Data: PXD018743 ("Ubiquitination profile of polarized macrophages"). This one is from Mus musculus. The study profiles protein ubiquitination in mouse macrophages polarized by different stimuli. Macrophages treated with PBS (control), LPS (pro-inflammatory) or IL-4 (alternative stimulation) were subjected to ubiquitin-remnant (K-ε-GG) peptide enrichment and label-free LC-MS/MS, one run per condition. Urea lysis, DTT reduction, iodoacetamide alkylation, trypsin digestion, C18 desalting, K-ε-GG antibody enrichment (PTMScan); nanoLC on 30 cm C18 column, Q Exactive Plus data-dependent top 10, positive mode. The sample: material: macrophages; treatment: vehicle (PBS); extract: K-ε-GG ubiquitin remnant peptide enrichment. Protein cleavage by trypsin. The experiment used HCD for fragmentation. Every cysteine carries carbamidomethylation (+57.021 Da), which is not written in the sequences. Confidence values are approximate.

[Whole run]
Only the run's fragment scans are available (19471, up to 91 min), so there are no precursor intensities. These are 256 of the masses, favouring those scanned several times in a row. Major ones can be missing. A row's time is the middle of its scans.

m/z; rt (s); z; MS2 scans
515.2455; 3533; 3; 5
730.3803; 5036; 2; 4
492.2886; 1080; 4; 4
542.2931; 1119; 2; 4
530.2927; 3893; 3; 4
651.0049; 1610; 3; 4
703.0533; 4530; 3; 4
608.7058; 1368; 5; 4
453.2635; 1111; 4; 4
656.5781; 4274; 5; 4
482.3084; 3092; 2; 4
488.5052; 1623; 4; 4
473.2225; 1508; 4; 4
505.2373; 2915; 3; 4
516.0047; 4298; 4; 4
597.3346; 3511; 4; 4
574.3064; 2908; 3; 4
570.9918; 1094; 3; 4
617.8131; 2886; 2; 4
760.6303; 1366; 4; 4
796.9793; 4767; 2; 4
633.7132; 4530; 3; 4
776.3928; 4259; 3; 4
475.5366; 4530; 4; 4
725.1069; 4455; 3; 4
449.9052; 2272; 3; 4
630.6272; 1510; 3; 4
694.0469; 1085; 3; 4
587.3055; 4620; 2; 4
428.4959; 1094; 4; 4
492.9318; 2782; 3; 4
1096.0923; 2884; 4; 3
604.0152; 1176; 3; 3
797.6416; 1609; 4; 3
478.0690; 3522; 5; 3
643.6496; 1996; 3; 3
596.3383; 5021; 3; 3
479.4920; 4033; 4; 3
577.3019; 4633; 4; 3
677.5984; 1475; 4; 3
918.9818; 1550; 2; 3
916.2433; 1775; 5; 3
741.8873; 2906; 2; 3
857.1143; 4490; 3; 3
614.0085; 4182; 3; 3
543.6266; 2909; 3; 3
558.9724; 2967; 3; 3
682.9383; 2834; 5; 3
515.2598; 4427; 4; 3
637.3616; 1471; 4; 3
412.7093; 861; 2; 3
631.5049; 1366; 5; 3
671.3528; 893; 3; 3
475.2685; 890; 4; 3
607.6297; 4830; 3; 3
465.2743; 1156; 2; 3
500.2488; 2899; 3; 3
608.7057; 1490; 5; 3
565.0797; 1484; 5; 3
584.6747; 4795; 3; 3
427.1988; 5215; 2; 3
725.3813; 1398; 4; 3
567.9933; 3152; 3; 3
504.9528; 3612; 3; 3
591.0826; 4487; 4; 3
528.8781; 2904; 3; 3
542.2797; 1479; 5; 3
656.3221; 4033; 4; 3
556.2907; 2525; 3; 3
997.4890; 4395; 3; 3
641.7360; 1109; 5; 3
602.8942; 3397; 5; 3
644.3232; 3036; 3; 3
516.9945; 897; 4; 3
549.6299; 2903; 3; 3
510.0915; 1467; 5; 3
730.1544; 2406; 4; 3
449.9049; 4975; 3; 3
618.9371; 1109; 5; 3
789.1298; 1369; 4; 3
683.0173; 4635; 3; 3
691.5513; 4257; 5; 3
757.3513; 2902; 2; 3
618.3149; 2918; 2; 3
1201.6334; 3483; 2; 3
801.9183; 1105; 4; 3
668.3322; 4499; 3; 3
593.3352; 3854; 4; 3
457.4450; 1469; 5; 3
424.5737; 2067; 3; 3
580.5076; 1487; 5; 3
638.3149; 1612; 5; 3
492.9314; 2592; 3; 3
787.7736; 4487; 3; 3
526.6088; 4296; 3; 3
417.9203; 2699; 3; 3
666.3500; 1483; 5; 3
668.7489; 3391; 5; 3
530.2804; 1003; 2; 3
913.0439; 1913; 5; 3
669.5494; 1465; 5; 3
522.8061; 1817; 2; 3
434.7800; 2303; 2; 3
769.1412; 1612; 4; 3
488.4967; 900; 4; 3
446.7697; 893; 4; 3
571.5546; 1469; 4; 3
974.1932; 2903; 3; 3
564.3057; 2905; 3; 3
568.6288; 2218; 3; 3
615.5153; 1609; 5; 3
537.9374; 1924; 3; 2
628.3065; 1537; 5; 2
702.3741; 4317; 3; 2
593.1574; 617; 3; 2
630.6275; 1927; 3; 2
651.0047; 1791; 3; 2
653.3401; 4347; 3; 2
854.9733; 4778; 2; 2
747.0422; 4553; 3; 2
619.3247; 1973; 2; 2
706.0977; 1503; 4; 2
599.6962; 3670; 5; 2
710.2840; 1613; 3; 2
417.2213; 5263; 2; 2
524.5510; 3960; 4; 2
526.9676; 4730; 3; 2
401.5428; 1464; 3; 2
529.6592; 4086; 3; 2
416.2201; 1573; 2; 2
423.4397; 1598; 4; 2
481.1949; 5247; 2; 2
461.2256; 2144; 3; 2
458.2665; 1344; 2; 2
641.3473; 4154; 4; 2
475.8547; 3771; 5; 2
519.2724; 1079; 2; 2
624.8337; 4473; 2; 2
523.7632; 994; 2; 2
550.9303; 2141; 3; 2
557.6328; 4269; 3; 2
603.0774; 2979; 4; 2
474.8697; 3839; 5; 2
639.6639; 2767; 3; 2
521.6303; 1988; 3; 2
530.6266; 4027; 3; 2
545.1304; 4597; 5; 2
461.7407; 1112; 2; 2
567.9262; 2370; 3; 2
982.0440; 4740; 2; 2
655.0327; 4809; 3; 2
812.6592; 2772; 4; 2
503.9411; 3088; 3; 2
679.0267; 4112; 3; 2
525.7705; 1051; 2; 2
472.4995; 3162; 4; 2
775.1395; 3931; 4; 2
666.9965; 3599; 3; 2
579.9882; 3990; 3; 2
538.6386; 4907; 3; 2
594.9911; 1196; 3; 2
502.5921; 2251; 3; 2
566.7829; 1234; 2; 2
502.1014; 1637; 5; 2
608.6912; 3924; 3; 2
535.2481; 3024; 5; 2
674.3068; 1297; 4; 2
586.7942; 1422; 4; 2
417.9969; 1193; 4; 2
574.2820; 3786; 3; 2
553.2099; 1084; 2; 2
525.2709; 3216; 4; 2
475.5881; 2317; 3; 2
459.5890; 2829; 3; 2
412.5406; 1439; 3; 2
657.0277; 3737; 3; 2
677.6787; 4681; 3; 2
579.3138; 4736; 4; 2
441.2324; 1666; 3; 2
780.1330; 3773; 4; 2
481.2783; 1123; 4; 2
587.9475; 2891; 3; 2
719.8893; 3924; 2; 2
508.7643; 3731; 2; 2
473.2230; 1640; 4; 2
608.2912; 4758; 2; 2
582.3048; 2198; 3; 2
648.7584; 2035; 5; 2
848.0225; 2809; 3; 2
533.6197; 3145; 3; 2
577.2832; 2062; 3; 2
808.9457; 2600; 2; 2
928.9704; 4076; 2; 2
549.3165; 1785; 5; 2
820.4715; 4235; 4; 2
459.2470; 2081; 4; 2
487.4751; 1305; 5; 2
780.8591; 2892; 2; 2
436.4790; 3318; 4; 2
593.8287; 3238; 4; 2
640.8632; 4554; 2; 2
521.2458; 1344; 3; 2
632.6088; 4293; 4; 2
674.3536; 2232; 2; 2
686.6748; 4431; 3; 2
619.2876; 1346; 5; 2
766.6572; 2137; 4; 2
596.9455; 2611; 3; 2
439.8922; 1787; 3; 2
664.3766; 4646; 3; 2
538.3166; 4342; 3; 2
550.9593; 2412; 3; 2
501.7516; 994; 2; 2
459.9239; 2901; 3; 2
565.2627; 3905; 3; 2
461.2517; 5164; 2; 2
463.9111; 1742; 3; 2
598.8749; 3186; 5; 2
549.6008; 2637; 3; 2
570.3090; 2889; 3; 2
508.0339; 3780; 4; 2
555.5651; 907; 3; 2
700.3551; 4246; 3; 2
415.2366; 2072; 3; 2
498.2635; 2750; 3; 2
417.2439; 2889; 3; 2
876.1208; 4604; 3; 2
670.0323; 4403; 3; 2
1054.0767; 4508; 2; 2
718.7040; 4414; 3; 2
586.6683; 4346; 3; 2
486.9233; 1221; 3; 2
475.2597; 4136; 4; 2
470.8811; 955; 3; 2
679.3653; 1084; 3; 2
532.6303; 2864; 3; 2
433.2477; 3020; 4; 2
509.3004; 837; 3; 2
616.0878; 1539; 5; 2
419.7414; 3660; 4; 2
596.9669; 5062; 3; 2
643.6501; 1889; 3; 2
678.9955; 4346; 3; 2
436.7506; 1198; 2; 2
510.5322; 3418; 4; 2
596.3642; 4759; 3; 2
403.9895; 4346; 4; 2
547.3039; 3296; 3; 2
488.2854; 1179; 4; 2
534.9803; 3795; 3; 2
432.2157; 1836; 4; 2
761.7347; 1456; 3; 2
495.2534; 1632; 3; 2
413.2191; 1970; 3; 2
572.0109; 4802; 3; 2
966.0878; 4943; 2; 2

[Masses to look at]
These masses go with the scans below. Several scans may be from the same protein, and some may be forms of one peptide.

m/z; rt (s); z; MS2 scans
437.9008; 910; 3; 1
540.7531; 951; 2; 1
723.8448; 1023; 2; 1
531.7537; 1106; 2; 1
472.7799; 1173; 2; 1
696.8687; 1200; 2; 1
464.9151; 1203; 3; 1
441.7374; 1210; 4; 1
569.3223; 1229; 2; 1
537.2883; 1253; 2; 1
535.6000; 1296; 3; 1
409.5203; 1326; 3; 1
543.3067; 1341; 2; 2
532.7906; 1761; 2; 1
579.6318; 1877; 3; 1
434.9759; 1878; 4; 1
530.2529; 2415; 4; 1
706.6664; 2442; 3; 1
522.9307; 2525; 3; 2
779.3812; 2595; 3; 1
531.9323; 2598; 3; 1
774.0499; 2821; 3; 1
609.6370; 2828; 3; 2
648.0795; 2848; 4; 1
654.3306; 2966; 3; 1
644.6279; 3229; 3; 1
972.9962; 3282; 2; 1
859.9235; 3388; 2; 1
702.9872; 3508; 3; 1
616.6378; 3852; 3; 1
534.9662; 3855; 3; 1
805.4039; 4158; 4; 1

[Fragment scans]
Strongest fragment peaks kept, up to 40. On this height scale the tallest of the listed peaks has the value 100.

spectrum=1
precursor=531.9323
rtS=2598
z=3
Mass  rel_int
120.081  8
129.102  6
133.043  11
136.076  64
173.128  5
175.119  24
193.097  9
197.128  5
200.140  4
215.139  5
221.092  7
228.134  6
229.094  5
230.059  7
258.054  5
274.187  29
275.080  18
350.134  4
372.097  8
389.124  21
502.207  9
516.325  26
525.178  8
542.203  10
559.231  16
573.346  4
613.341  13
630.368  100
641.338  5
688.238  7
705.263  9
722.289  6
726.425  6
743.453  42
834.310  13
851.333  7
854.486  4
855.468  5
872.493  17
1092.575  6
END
What it could be:
1. CNNLGYEINK[GG]VR, 99%
From: Lipoprotein lipase (Lpl, P11152)
Fragment matches: 630.368 y4; 136.076 imm Y; 743.453 y5; 274.187 y2; 516.325 y3; 175.119 y1; 389.124 b3; 275.080 b2; 872.493 y6; 559.231 b5; 834.310 b7-NH3; 613.341 y4-NH3; 133.043 a1; 542.203 b5-NH3; 705.263 b6-NH3; 502.207 b4; 193.097 int. GY-CO; 372.097 b3-NH3; 221.092 int. GY; 851.333 b7; 722.289 b6; 726.425 y5-NH3; 228.134 int. NL; 1092.575 y8; 258.054 b2-NH3; 229.094 int. NN; 855.468 y6-NH3; 200.140 int. NL-CO; 350.134 int. GYE; 854.486 y6-H2O

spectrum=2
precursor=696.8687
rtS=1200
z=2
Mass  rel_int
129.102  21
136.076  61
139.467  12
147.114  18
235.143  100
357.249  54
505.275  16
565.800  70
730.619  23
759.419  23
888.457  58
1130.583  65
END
What it could be:
1. YVK[GG]ENCKPLK, 99%
From: Dual specificity protein kinase CLK3 (Clk3, O35492)
Fragment matches: 235.143 a2; 565.800 y8++; 1130.583 y8; 136.076 imm Y; 888.457 y7; 357.249 y3; 759.419 y6; 129.102 y1-H2O; 147.114 y1; 505.275 b3

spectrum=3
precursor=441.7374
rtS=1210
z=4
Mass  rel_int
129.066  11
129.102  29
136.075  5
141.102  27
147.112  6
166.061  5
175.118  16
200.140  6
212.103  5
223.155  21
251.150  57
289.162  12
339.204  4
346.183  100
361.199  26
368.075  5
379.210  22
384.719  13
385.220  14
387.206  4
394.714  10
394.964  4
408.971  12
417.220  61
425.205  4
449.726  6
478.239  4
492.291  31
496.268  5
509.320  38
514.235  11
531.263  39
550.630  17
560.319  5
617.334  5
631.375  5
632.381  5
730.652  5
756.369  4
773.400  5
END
What it could be:
1. HLQLK[GG]EQK[GG]NAGNR, 80%
From: Signal transducer and activator of transcription 1 (Stat1, P42225), if the peptide is right
Fragment matches: 346.183 y3; 417.220 y4; 251.150 b2; 531.263 y5; 492.291 b4; 361.199 b3-H2O; 379.210 b3; 223.155 a2; 175.118 y1; 289.162 y2; 514.235 y5-NH3; 129.066 int. AG; 773.400 y6; 496.268 b7++; 617.334 b8++; 387.206 y6++; 756.369 y6-NH3

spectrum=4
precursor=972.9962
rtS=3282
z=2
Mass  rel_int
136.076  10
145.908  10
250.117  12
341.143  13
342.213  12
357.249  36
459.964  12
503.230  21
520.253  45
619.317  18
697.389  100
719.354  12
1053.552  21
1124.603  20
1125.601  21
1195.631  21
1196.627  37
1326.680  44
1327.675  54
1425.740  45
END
What it could be:
1. NYK[GG]VMAAENIPENPLK, 90%
From: Signal transducer and activator of transcription 1 (Stat1, P42225)
Fragment matches: 697.389 y6; 1327.675 y12 13C; 1425.740 y13; 520.253 b3; 1326.680 y12; 357.249 y3; 1195.631 y11; 1125.601 y10 13C; 1053.552 y9; 503.230 b3-NH3; 1124.603 y10; 619.317 b4; 341.143 int. PEN; 342.213 int. K[GG]V; 250.117 a2; 136.076 imm Y

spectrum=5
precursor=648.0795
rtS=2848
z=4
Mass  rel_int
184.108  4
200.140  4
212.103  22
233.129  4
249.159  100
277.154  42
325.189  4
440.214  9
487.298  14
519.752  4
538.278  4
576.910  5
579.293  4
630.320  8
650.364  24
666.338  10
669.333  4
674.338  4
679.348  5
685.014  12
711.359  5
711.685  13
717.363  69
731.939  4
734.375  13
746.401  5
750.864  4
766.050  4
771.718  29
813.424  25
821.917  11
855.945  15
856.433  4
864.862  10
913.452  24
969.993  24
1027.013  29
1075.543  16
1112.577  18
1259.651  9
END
What it could be:
1. YLYPNIDKDHAFGK[GG]YYSRPK, 99%
From: Signal transducer and activator of transcription 1 (Stat1, P42225)
Fragment matches: 249.159 a2; 717.363 y17+++; 277.154 b2; 771.718 y18+++; 1027.013 y16++; 813.424 y6; 913.452 y14++; 969.993 y15++; 650.364 y5; 212.103 int. PN; 1112.577 y8; 1075.543 y17++; 855.945 y13++; 487.298 y4; 734.375 y11++; 685.014 y16+++; 440.214 b3; 1259.651 y9; 538.278 y17++++; 184.108 int. PN-CO; 325.189 int. PNI

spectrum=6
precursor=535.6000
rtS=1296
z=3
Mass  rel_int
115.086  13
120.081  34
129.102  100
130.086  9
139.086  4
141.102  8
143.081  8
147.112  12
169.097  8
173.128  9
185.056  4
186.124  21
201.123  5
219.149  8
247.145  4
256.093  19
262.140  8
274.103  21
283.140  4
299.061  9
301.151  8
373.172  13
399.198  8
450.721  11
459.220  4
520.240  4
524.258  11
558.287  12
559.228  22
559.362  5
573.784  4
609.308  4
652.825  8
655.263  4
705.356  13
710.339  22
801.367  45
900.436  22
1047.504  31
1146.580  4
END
What it could be:
1. GKDSAVFVK[GG]CHDK, 99%
From: Lipoprotein lipase (Lpl, P11152)
Fragment matches: 129.102 y1-H2O; 801.367 y5; 120.081 imm F; 1047.504 y7; 559.228 y4; 900.436 y6; 710.339 y11++; 186.124 b2; 274.103 int. DSA; 256.093 int. DSA-H2O; 705.356 b7; 373.172 int. DSAV; 147.112 y1; 558.287 b6; 524.258 y7++; 450.721 y6++; 130.086 y1-NH3; 219.149 int. VF-CO; 652.825 y10++; 262.140 y2; 399.198 y3; 169.097 b2-NH3; 301.151 b3; 247.145 int. VF; 609.308 y9++; 573.784 y8++; 283.140 b3-H2O; 1146.580 y8; 459.220 b5; 655.263 int. K[GG]CHD

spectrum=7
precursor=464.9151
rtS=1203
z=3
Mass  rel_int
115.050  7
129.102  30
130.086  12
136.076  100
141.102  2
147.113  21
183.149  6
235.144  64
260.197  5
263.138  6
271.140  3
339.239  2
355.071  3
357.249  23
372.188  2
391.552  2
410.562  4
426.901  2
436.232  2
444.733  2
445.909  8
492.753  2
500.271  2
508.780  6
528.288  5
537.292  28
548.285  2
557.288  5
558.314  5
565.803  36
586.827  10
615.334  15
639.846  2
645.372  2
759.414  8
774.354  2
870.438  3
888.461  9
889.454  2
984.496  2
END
Same neutral mass as scan 2, in a different charge state and at about the same time. The peaks in common include scan 2's y1, y3, y6, y7 and y8++.
What it could be:
1. YVK[GG]ENCKPLK, 99%
From: Dual specificity protein kinase CLK3 (Clk3, O35492)
Fragment matches: 136.076 imm Y; 235.144 a2; 565.803 y8++; 129.102 y1-H2O; 357.249 y3; 147.113 y1; 615.334 y9++; 130.086 y1-NH3; 888.461 y7; 759.414 y6; 263.138 b2; 260.197 y2; 557.288 y8-NH3++; 410.562 y9+++; 870.438 y7-H2O; 444.733 y7++; 339.239 y3-H2O; 372.188 int. K[GG]E; 645.372 y5

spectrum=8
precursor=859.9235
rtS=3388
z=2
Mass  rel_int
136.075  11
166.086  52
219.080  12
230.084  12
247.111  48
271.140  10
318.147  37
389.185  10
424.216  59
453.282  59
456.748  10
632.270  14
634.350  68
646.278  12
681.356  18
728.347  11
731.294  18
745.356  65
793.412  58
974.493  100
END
What it could be:
1. VM[Oxidation]AAENIPENPLK[GG]Y, 99%
From: Signal transducer and activator of transcription 1 (Stat1, P42225)
Fragment matches: 974.493 y7; 634.350 y4; 745.356 b7; 424.216 y2; 453.282 int. PLK[GG]; 247.111 b2; 318.147 b3; 681.356 b7-CH4SO; 632.270 b6; 219.080 int. M[Oxidation]A; 136.075 imm Y; 728.347 y12-NH3++; 389.185 b4

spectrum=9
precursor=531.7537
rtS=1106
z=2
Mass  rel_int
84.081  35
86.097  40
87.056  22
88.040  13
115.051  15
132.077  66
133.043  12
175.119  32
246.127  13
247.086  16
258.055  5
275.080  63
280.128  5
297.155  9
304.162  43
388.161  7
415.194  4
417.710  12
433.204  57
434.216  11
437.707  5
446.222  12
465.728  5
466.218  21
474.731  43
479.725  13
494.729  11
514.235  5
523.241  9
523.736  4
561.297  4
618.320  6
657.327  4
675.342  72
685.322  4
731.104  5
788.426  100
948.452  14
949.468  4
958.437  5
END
What it could be:
1. NCLK[GG]EER, 99%
From: Signal transducer and activator of transcription 1 (Stat1, P42225)
Fragment matches: 788.426 y5; 675.342 y4; 275.080 b2; 433.204 y3; 304.162 y2; 474.731 y6++; 86.097 imm L/I; 175.119 y1; 87.056 a1; 466.218 y6-NH3++; 247.086 a2; 948.452 y6; 133.043 imm C(cam); 523.241 parent-NH3++; 388.161 b3; 465.728 y6-H2O++; 258.055 b2-NH3; 657.327 y4-H2O; 415.194 y3-H2O

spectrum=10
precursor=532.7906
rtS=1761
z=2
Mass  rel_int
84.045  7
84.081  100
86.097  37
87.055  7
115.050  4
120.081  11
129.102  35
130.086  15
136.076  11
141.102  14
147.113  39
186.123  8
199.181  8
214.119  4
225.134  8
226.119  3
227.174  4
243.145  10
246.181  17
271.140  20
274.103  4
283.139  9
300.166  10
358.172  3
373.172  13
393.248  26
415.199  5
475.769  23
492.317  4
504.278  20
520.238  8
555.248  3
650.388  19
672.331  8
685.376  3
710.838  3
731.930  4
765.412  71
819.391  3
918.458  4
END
What it could be:
1. GK[GG]DSAVFVK, 99%
From: Lipoprotein lipase (Lpl, P11152)
Fragment matches: 84.081 imm K-NH3; 765.412 y7; 147.113 y1; 129.102 y1-H2O; 393.248 y3; 504.278 y8++; 650.388 y6; 246.181 y2; 130.086 y1-NH3; 373.172 int. DSAV; 120.081 imm F; 300.166 b2; 283.139 b2-NH3; 672.331 b6; 274.103 int. DSA; 492.317 y4; 918.458 b8; 358.172 int. K[GG]D; 819.391 b7; 555.248 b5-H2O

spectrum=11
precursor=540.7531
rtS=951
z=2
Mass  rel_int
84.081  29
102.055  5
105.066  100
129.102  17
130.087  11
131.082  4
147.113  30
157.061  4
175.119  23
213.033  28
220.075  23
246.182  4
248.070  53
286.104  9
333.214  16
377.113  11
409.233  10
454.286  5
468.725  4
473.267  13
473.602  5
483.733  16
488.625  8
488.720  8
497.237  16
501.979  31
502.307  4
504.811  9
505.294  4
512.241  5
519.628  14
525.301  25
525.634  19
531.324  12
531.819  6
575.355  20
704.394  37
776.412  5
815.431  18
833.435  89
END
What it could be:
1. SCEEK[GG]SVK, 99%
From: Dual specificity protein kinase CLK3 (Clk3, O35492)
Fragment matches: 833.435 y6; 248.070 b2; 704.394 y5; 147.113 y1; 84.081 imm K-NH3; 220.075 a2; 575.355 y4; 815.431 y6-H2O; 129.102 y1-H2O; 497.237 y7++; 333.214 y3; 130.087 y1-NH3; 377.113 b3; 488.720 y7-NH3++; 102.055 imm E; 246.182 y2

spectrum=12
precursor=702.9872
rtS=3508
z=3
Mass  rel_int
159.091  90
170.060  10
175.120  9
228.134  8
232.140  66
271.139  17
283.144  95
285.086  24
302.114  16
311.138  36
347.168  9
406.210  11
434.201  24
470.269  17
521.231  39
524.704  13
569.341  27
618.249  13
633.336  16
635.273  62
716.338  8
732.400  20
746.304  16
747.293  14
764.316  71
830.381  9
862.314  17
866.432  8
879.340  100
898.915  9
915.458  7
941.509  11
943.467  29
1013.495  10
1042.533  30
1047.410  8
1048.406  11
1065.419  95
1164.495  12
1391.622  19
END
What it could be:
1. YFYK[GG]GGLVWDENSSDGR, 99%
From: Dual specificity protein kinase CLK3 (Clk3, O35492)
Fragment matches: 879.340 y8; 283.144 a2; 1065.419 y9; 159.091 imm W; 764.316 y7; 232.140 y2; 635.273 y6; 521.231 y5; 311.138 b2; 1042.533 b8; 943.467 b7; 434.201 y4; 1391.622 y13; 862.314 y8-NH3; 470.269 int. K[GG]GGL; 746.304 y7-H2O; 302.114 int. WD; 747.293 y7-NH3; 524.704 y9-NH3++; 618.249 y6-NH3; 1164.495 y10; 406.210 int. YK[GG]; 1048.406 y9-NH3; 347.168 y3; 898.915 y15++; 830.381 b6; 175.120 y1; 228.134 int. GGL; 1047.410 y9-H2O; 716.338 b4

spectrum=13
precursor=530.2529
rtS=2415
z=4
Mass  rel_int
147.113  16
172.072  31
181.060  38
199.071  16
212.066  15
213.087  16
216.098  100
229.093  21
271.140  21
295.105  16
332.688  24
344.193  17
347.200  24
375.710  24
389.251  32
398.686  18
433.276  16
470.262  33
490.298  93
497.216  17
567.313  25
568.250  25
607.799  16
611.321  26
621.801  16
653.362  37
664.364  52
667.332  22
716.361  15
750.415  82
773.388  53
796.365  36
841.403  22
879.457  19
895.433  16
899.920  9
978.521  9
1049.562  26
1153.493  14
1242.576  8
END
What it could be:
1. SQNGGEPDFHAVEPYTK[GG]K, 99%
From: Signal transducer and activator of transcription 1 (Stat1, P42225)
Fragment matches: 216.098 b2; 490.298 y3; 750.415 y5; 773.388 y12++; 653.362 y4; 389.251 y2; 172.072 int. NG; 1049.562 y8; 568.250 int. PDFHA; 375.710 y5++; 229.093 int. NGG; 879.457 y6; 344.193 int. TK[GG]; 497.216 int. PDFH; 213.087 int. PD; 199.071 b2-NH3; 147.113 y1; 978.521 y7

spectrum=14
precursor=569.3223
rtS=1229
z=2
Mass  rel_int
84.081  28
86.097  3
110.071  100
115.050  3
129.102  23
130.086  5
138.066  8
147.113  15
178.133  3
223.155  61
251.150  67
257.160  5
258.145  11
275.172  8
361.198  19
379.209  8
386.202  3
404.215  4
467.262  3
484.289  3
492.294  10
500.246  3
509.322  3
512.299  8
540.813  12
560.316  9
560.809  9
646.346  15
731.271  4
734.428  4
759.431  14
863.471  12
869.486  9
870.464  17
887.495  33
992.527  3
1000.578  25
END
What it could be:
1. HLQLK[GG]EQK, 99%
From: Signal transducer and activator of transcription 1 (Stat1, P42225)
Fragment matches: 110.071 imm H; 251.150 b2; 223.155 a2; 887.495 y6; 84.081 imm K-NH3; 1000.578 y7; 129.102 y1-H2O; 361.198 b3-H2O; 870.464 y6-NH3; 147.113 y1; 646.346 y4; 759.431 y5; 863.471 b6; 258.145 y2-NH3; 492.294 b4; 560.316 parent-H2O++; 560.809 parent-NH3++; 869.486 y6-H2O; 379.209 b3; 275.172 y2; 257.160 y2-H2O; 130.086 y1-NH3; 404.215 y3; 734.428 b5; 484.289 int. QLK[GG]; 500.246 int. K[GG]EQ; 86.097 imm L/I; 386.202 y3-H2O

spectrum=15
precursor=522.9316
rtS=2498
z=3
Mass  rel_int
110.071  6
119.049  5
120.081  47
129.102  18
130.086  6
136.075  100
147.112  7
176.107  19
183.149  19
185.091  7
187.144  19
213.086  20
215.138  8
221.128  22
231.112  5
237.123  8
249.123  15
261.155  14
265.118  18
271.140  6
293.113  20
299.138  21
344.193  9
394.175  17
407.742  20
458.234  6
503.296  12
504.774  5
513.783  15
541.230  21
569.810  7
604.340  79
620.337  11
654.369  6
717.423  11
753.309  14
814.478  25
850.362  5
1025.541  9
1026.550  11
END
What it could be:
1. FTYEPDPITK[GG]NK, 99%
From: Signal transducer and activator of transcription 1 (Stat1, P42225)
Fragment matches: 136.075 imm Y; 604.340 y4; 120.081 imm F; 814.478 y6; 221.128 a2; 541.230 b4; 293.113 int. YE; 407.742 y6++; 213.086 int. PD; 187.144 int. IT-CO; 265.118 int. TY; 129.102 y1-H2O; 394.175 b3-H2O; 513.783 y8++; 249.123 b2; 753.309 b6; 261.155 y2; 503.296 y3; 717.423 y5; 1026.550 y8; 344.193 int. TK[GG]; 237.123 int. TY-CO; 215.138 int. IT; 147.112 y1; 185.091 int. PD-CO; 130.086 y1-NH3; 458.234 int. TK[GG]N; 504.774 y8-H2O++; 231.112 b2-H2O; 850.362 b7

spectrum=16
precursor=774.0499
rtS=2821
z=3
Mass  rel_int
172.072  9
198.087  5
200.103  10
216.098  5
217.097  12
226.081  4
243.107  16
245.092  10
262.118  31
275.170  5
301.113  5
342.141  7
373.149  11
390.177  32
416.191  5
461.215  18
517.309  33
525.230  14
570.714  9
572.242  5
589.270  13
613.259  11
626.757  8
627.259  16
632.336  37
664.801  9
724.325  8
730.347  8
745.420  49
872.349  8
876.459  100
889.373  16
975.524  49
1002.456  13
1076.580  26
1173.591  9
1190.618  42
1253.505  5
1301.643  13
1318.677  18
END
What it could be:
1. FNQAQEGNIQNTVMLDK[GG]QK, 99%
From: Signal transducer and activator of transcription 1 (Stat1, P42225)
Fragment matches: 876.459 y6; 975.524 y7; 745.420 y5; 1190.618 y9; 632.336 y4; 517.309 y3; 390.177 b3; 262.118 b2; 1076.580 y8; 461.215 b4; 1318.677 y10; 889.373 b8; 243.107 int. NQ; 589.270 b5; 1002.456 b9; 1301.643 y10-NH3; 373.149 b3-NH3; 200.103 int. QA; 245.092 b2-NH3; 1173.591 y9-NH3; 172.072 int. GN; 872.349 b8-NH3; 216.098 int. NT; 301.113 int. EGN; 198.087 int. NT-H2O; 572.242 b5-NH3; 275.170 y2

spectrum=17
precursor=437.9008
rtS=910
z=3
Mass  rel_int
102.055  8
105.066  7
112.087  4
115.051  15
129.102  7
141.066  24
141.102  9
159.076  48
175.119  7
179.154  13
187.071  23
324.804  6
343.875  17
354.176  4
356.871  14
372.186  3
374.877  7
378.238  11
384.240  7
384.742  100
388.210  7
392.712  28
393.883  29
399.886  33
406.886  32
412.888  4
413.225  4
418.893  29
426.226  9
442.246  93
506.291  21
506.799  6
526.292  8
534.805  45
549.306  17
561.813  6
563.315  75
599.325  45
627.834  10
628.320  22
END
What it could be:
1. GEK[GG]VRPNQNR, 99%
From: La-related protein 4B (Larp4b, Q6A0A2)
Fragment matches: 442.246 y7++; 563.315 y8++; 159.076 a2; 418.893 y9+++; 392.712 y6++; 187.071 b2; 628.320 y5; 627.834 y9++; 102.055 imm E; 175.119 y1; 112.087 imm R-NH3

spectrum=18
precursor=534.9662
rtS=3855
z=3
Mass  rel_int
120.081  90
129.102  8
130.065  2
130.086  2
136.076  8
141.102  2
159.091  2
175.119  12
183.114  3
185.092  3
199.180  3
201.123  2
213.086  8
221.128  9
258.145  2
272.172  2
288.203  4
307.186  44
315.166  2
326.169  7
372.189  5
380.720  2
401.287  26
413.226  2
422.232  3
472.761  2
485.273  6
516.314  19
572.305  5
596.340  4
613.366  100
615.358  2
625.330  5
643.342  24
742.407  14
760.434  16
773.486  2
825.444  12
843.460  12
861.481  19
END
What it could be:
1. K[GG]ELSAVTFPDIIR, 99%
From: Signal transducer and activator of transcription 1 (Stat1, P42225)
Fragment matches: 613.366 y5; 120.081 imm F; 307.186 y5++; 401.287 y3; 643.342 b5; 861.481 y7; 516.314 y4; 760.434 y6; 742.407 b6; 175.119 y1; 843.460 b7; 825.444 b7-H2O; 213.086 int. PD; 326.169 int. PDI; 485.273 b3; 625.330 b5-H2O; 372.189 b2; 572.305 b4; 596.340 y5-NH3; 288.203 y2; 422.232 b7++; 185.092 int. PD-CO; 183.114 int. LS-H2O; 380.720 y6++; 413.226 b7-H2O++; 258.145 int. SAV; 201.123 int. LS

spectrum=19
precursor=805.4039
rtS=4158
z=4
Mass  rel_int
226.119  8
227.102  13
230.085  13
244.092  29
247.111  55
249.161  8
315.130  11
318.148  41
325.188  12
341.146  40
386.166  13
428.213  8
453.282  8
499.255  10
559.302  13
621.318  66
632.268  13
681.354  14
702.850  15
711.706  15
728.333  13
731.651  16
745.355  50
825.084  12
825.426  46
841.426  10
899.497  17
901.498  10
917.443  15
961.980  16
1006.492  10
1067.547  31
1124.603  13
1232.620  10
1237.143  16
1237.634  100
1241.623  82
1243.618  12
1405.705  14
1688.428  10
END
What it could be:
1. VM[Oxidation]AAENIPENPLK[GG]YLYPNIDKDHAFGK isolated at M+1, 75%
2. VM[Oxidation]AAENIPEN[Deamidated]PLK[GG]YLYPNIDKDHAFGK, 15%
From: Signal transducer and activator of transcription 1 (Stat1, P42225)
Fragment matches for the leading candidate: 1237.634 y20++ 13C; 1241.623 y11; 621.318 y11++; 247.111 b2; 745.355 b7; 825.426 y20+++ 13C; 318.148 b3; 341.146 int. PEN; 244.092 int. EN; 1237.143 y20++; 961.980 y15++; 702.850 y12++; 917.443 y8; 711.706 y17+++; 681.354 b7-CH4SO; 559.302 y5; 632.268 b6; 728.333 b7-NH3; 386.166 int. AAEN; 227.102 int. PE; 825.084 y20+++; 325.188 b4-CH4SO; 315.130 int. AEN; 428.213 int. AENI; 453.282 int. PLK[GG]

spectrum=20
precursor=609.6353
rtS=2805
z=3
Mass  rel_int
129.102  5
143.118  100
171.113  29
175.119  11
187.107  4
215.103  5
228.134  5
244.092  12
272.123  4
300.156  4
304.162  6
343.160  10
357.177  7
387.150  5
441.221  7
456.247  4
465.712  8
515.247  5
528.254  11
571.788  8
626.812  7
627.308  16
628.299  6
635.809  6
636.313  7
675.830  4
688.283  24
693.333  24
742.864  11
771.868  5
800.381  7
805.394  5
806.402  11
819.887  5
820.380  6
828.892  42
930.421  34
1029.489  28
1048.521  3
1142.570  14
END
What it could be:
1. GLGDVDQLVK[GG]CSHER, 90%
From: Lipoprotein lipase (Lpl, P11152)
Fragment matches: 143.118 a2; 828.892 y13++; 930.421 y6; 171.113 b2; 1029.489 y7; 688.283 y5; 693.333 y10++; 627.308 y9-NH3++; 1142.570 y8; 244.092 int. DQ; 742.864 y11++; 175.119 y1; 528.254 y4; 343.160 b4; 571.788 y8++; 465.712 y6++; 357.177 int. DQL; 441.221 y3; 800.381 y12++; 626.812 y9-H2O++; 304.162 y2; 820.380 y13-NH3++; 215.103 int. DV; 515.247 y7++; 819.887 y13-H2O++; 228.134 b3; 387.150 int. GDVD; 272.123 int. GDV; 187.107 int. DV-CO; 456.247 int. VDQL

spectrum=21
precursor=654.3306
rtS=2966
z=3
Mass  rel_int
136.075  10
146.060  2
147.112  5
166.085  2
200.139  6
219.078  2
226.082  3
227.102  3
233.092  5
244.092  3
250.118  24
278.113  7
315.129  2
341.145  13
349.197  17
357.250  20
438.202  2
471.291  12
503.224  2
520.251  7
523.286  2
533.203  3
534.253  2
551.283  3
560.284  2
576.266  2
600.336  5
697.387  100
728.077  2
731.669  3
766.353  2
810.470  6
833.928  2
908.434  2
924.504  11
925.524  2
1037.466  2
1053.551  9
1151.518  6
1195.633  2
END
Compared with scan 4, this peptide measures about 15.99 Da heavier. Shared peaks include that scan's b3, y3, y6, y9 and y11.
What it could be:
1. NYK[GG]VM[Oxidation]AAENIPENPLK, 99%
From: Signal transducer and activator of transcription 1 (Stat1, P42225)
Fragment matches: 697.387 y6; 250.118 a2; 357.250 y3; 349.197 y6++; 341.145 int. PEN; 471.291 y4; 924.504 y8; 136.075 imm Y; 1053.551 y9; 278.113 b2; 520.251 b3; 810.470 y7; 1151.518 b9; 147.112 y1; 600.336 y5; 244.092 int. EN; 227.102 int. PE; 551.283 int. PENPL; 226.082 int. EN-H2O; 1037.466 b8; 576.266 b9++; 766.353 b5; 315.129 int. AEN; 1195.633 y11; 503.224 b3-NH3; 908.434 b7; 833.928 y14-NH3++; 560.284 int. K[GG]VM[Oxidation]A; 219.078 int. M[Oxidation]A

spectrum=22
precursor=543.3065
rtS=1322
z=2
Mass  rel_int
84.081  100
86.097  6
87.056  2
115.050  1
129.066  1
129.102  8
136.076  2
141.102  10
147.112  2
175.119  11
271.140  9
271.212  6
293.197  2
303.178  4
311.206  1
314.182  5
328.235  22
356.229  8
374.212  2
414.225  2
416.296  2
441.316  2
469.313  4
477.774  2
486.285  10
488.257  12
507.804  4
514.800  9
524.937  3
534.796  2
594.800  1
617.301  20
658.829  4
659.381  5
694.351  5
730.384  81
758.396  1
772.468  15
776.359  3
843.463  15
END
What it could be:
1. K[GG]ILENAQR, 99%
From: Signal transducer and activator of transcription 1 (Stat1, P42225)
Fragment matches: 730.384 y6; 328.235 a2; 617.301 y5; 843.463 y7; 488.257 y4; 175.119 y1; 356.229 b2; 86.097 imm L/I; 469.313 b3; 303.178 y2; 534.796 parent-NH3++; 374.212 y3; 87.056 imm N; 441.316 a3

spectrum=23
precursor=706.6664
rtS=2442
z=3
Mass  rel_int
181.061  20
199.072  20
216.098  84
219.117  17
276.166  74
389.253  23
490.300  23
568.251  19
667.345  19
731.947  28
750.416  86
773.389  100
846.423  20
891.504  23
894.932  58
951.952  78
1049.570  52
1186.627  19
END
Same neutral mass as scan 13, in a different charge state and at about the same time. Shared peaks include that scan's b2, y2, y3, y5, y8 and y12++.
What it could be:
1. SQNGGEPDFHAVEPYTK[GG]K, 95%
From: Signal transducer and activator of transcription 1 (Stat1, P42225)
Fragment matches: 773.389 y12++; 750.416 y5; 216.098 b2; 951.952 y16++; 894.932 y15++; 1049.570 y8; 389.253 y2; 490.300 y3; 199.072 b2-NH3; 1186.627 y9; 667.345 y10++; 568.251 int. PDFHA

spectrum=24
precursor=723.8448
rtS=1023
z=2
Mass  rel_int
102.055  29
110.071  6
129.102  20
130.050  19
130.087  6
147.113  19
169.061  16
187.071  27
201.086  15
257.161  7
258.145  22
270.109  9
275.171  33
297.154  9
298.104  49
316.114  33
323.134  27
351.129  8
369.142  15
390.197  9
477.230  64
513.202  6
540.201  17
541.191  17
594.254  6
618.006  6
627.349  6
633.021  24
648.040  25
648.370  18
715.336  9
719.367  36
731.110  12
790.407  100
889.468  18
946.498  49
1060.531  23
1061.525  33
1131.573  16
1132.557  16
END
What it could be:
1. EGEANGVAK[GG]SDQK, 99%
From: Signal transducer and activator of transcription 1 (Stat1, P42225)
Fragment matches: 790.407 y6; 477.230 y4; 946.498 y8; 298.104 b3-H2O; 719.367 y5; 275.171 y2; 316.114 b3; 102.055 a1; 187.071 b2; 1060.531 y9; 258.145 y2-NH3; 129.102 y1-H2O; 147.113 y1; 889.468 y7; 540.201 b6-H2O; 541.191 b6-NH3; 1131.573 y10; 169.061 b2-H2O; 201.086 int. EA; 369.142 b4-H2O; 390.197 y3; 715.336 parent-NH3++; 257.161 y2-H2O; 130.087 y1-NH3

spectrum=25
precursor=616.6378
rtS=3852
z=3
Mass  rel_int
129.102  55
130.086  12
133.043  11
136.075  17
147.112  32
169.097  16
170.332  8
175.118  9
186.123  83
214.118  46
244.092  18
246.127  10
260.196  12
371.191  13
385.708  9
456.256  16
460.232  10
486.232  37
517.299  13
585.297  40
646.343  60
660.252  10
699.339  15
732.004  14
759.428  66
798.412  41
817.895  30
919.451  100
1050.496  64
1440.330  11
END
What it could be:
1. NVK[GG]DQVMCIEQEIK, 99%
From: Signal transducer and activator of transcription 1 (Stat1, P42225)
Fragment matches: 919.451 y7; 186.123 a2; 759.428 y6; 1050.496 y8; 646.343 y5; 129.102 y1-H2O; 214.118 b2; 798.412 b6; 585.297 int. VK[GG]DQ; 486.232 int. K[GG]DQ; 147.112 y1; 817.895 y12++; 244.092 int. DQ; 456.256 b3; 699.339 b5; 371.191 int. IEQ; 517.299 y4; 130.086 y1-NH3; 260.196 y2; 133.043 imm C(cam); 460.232 y7++

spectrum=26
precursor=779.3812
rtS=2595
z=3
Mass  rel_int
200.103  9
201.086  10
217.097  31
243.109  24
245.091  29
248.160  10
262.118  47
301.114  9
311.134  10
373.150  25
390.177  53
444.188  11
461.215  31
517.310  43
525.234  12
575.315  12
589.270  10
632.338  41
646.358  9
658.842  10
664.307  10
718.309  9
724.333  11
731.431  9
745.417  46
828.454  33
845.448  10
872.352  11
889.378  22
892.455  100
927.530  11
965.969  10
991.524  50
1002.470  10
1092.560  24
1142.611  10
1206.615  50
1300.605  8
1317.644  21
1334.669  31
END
Relative to scan 16, this peptide measures about 15.99 Da heavier. Recurring here: that scan's b3, b4, b5, b8, b9, y3, y4 and y5. Shifted by that mass: scan 16's y6 to 892.455, y7 to 991.524, y8 to 1092.560, y9 to 1206.615, y10 to 1334.669.
What it could be:
1. FNQAQEGNIQNTVM[Oxidation]LDK[GG]QK, 99%
From: Signal transducer and activator of transcription 1 (Stat1, P42225)
Fragment matches: 892.455 y6; 390.177 b3; 991.524 y7; 1206.615 y9; 262.118 b2; 745.417 y5; 517.310 y3; 632.338 y4; 828.454 y6-CH4SO; 1334.669 y10; 461.215 b4; 245.091 b2-NH3; 373.150 b3-NH3; 1092.560 y8; 243.109 int. NQ; 889.378 b8; 1317.644 y10-NH3; 872.352 b8-NH3; 444.188 b4-NH3; 927.530 y7-CH4SO; 1002.470 b9; 658.842 y10-H2O++; 1142.611 y9-CH4SO; 589.270 b5; 200.103 int. QA; 718.309 b6; 301.114 int. EGN

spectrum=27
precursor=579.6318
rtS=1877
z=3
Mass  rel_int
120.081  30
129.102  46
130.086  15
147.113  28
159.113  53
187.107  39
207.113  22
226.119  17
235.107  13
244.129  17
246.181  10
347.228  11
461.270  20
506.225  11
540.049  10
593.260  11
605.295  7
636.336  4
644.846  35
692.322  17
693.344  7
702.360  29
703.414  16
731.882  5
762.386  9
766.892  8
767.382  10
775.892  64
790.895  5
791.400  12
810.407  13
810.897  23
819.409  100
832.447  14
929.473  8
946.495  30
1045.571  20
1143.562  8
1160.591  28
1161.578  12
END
What it could be:
1. VSFDKDVNEK[GG]NTVK, 99%
From: a variant or close relative of Signal transducer and activator of transcription 1 (Stat1, P42225)
Fragment matches: 819.409 y13++; 775.892 y12++; 159.113 a2; 129.102 y1-H2O; 187.107 b2; 644.846 y10++; 946.495 y7; 120.081 imm F; 702.360 y11++; 1160.591 y9; 147.113 y1; 810.897 y13-NH3++; 207.113 int. SF-CO; 461.270 y4; 1045.571 y8; 692.322 b6; 244.129 int. DK; 703.414 y5; 130.086 y1-NH3; 832.447 y6; 810.407 y13-H2O++; 235.107 int. SF; 791.400 b7; 347.228 y3; 506.225 int. FDKD; 246.181 y2; 767.382 y12-NH3++; 929.473 y7-NH3; 1143.562 y9-NH3; 766.892 y12-H2O++; 636.336 y10-NH3++

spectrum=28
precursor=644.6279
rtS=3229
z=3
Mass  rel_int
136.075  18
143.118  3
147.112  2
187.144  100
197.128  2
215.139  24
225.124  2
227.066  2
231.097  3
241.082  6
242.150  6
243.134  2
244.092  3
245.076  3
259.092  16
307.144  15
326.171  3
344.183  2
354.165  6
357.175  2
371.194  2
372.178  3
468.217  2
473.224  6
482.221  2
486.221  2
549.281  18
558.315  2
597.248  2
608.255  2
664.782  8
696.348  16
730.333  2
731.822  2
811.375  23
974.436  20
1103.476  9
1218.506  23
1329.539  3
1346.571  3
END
What it could be:
1. TLEELQDEYDFK[GG]CK, 99%
From: Signal transducer and activator of transcription 1 (Stat1, P42225)
Fragment matches: 187.144 a2; 215.139 b2; 811.375 y5; 1218.506 y8; 974.436 y6; 136.075 imm Y; 549.281 y3; 259.092 int. EE; 696.348 y4; 307.144 y2; 1103.476 y7; 664.782 y9-H2O++; 354.165 int. LEE-H2O; 473.224 b4; 241.082 int. EE-H2O; 242.150 int. LQ; 244.092 int. QD; 326.171 b3-H2O; 1329.539 y9-NH3; 245.076 int. DE; 1346.571 y9; 372.178 int. LEE; 231.097 int. EE-CO; 344.183 b3; 371.194 int. ELQ; 147.112 y1; 227.066 int. DE-H2O; 225.124 int. LE-H2O; 730.333 y10++; 357.175 int. LQD; 486.221 int. ELQD; 243.134 int. LE; 197.128 b2-H2O

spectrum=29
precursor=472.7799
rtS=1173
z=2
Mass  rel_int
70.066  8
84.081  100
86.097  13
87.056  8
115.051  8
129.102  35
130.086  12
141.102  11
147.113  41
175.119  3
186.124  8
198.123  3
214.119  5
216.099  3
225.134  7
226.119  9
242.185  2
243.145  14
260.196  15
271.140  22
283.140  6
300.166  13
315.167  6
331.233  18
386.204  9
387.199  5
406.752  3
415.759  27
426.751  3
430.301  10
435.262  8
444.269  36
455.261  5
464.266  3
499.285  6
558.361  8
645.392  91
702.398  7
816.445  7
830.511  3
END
What it could be:
1. GK[GG]SQVALK, 99%
From: Dual specificity protein kinase CLK3 (Clk3, O35492)
Fragment matches: 84.081 imm K-NH3; 645.392 y6; 147.113 y1; 444.269 y7++; 129.102 y1-H2O; 331.233 y3; 260.196 y2; 86.097 imm L/I; 300.166 b2; 130.086 y1-NH3; 430.301 y4; 386.204 int. SQVA; 558.361 y5; 435.262 y7-H2O++; 315.167 int. SQV; 283.140 b2-NH3; 387.199 b3; 464.266 parent-NH3++; 216.099 int. SQ; 242.185 y2-H2O

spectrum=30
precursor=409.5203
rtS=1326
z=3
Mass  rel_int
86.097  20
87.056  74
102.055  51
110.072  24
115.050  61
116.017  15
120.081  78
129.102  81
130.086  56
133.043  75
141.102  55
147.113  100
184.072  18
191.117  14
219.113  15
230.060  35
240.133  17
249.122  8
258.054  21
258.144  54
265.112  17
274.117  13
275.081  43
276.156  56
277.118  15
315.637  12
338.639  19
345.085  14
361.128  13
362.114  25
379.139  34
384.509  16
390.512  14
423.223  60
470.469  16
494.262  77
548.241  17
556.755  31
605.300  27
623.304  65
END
What it could be:
1. CNSK[GG]EAFEK, 99%
From: Lipoprotein lipase (Lpl, P11152)
Fragment matches: 147.113 y1; 129.102 y1-H2O; 120.081 imm F; 494.262 y4; 133.043 a1; 87.056 imm N; 623.304 y5; 423.223 y3; 130.086 y1-NH3; 276.156 y2; 258.144 y2-H2O; 102.055 imm E; 275.081 b2; 362.114 b3; 258.054 b2-NH3; 277.118 int. FE; 219.113 int. AF; 191.117 int. AF-CO; 345.085 b3-NH3; 249.122 int. FE-CO

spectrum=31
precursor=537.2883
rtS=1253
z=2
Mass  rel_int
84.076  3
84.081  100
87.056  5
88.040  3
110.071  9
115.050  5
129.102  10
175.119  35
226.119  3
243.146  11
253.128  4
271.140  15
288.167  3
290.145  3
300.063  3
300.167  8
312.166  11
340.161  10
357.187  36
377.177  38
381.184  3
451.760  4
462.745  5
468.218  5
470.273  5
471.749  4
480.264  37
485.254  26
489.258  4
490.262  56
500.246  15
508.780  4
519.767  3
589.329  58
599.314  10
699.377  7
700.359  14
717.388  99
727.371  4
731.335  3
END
What it could be:
1. NK[GG]QVLSDR, 99%
From: Signal transducer and activator of transcription 1 (Stat1, P42225)
Fragment matches: 717.388 y6; 589.329 y5; 490.262 y4; 377.177 y3; 480.264 y7++; 357.187 b2; 175.119 y1; 700.359 y6-NH3; 340.161 b2-NH3; 699.377 y6-H2O; 87.056 a1; 468.218 b3-NH3; 470.273 int. K[GG]QV; 471.749 y7-NH3++; 290.145 y2; 88.040 imm D

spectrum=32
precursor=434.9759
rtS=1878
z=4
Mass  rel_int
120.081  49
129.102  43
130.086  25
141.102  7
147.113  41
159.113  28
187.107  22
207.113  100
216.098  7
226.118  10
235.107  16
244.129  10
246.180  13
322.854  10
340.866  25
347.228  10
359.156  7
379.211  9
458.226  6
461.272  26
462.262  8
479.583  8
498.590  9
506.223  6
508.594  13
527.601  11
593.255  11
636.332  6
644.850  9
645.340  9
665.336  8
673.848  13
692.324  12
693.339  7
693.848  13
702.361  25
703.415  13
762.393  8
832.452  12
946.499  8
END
Same neutral mass as scan 27, in a different charge state and at about the same time. Recurring here: scan 27's y2, y3, y4, y5, y6, y7, y10++ and y11++.
What it could be:
1. VSFDKDVNEK[GG]NTVK, 99%
From: a variant or close relative of Signal transducer and activator of transcription 1 (Stat1, P42225)
Fragment matches: 207.113 int. SF-CO; 120.081 imm F; 129.102 y1-H2O; 147.113 y1; 159.113 a2; 461.272 y4; 702.361 y11++; 130.086 y1-NH3; 187.107 b2; 235.107 int. SF; 693.848 y11-NH3++; 703.415 y5; 246.180 y2; 832.452 y6; 692.324 b6; 244.129 int. DK; 347.228 y3; 644.850 y10++; 946.499 y7; 359.156 int. DKD; 216.098 int. NT; 636.332 y10-NH3++; 506.223 int. FDKD; 458.226 int. DKDV

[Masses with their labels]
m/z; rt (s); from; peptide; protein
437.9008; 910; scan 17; GEK[GG]VRPNQNR; Larp4b
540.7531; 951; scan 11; SCEEK[GG]SVK; Clk3
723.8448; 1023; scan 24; EGEANGVAK[GG]SDQK; Stat1
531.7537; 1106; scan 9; NCLK[GG]EER; Stat1
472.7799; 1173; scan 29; GK[GG]SQVALK; Clk3
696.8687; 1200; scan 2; YVK[GG]ENCKPLK; Clk3
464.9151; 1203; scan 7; YVK[GG]ENCKPLK; Clk3
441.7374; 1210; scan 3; HLQLK[GG]EQK[GG]NAGNR (uncertain); Stat1, if the peptide is right
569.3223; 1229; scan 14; HLQLK[GG]EQK; Stat1
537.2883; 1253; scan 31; NK[GG]QVLSDR; Stat1
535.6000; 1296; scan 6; GKDSAVFVK[GG]CHDK; Lpl
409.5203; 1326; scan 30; CNSK[GG]EAFEK; Lpl
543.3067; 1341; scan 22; K[GG]ILENAQR; Stat1
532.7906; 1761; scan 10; GK[GG]DSAVFVK; Lpl
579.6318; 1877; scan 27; VSFDKDVNEK[GG]NTVK; a variant or close relative of Stat1
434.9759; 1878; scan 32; VSFDKDVNEK[GG]NTVK; a variant or close relative of Stat1
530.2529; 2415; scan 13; SQNGGEPDFHAVEPYTK[GG]K; Stat1
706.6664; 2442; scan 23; SQNGGEPDFHAVEPYTK[GG]K; Stat1
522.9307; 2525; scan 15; FTYEPDPITK[GG]NK; Stat1
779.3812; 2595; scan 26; FNQAQEGNIQNTVM[Oxidation]LDK[GG]QK; Stat1
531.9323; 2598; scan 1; CNNLGYEINK[GG]VR; Lpl
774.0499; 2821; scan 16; FNQAQEGNIQNTVMLDK[GG]QK; Stat1
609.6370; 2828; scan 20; GLGDVDQLVK[GG]CSHER; Lpl
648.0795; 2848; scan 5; YLYPNIDKDHAFGK[GG]YYSRPK; Stat1
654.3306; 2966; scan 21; NYK[GG]VM[Oxidation]AAENIPENPLK; Stat1
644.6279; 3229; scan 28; TLEELQDEYDFK[GG]CK; Stat1
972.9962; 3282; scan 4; NYK[GG]VMAAENIPENPLK; Stat1
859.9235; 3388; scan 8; VM[Oxidation]AAENIPENPLK[GG]Y; Stat1
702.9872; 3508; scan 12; YFYK[GG]GGLVWDENSSDGR; Clk3
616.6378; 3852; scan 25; NVK[GG]DQVMCIEQEIK; Stat1
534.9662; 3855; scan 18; K[GG]ELSAVTFPDIIR; Stat1
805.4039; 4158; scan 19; VM[Oxidation]AAENIPENPLK[GG]YLYPNIDKDHAFGK isolated at M+1 (uncertain); Stat1

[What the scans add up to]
- Scans 1, 6, 10, 20 and 30: 5 peptides of Lipoprotein lipase (Lpl, P11152). These scans cover residues 256-270, 291-299, 310-321 and 456-468 of its 474 residues.
- Scans 2, 7, 11, 12 and 29: 4 peptides of Dual specificity protein kinase CLK3 (Clk3, O35492). These scans cover residues 179-186, 305-312 and 406-432 of its 490 residues.
- Scans 4, 5, 8, 9, 13, 14, 15, 16, 18, 19, 21, 22, 23, 24, 25, 26, 27, 28, 31 and 32: 16 peptides of Signal transducer and activator of transcription 1 (Stat1, P42225) or of its close relatives. Scan 3 may belong here too.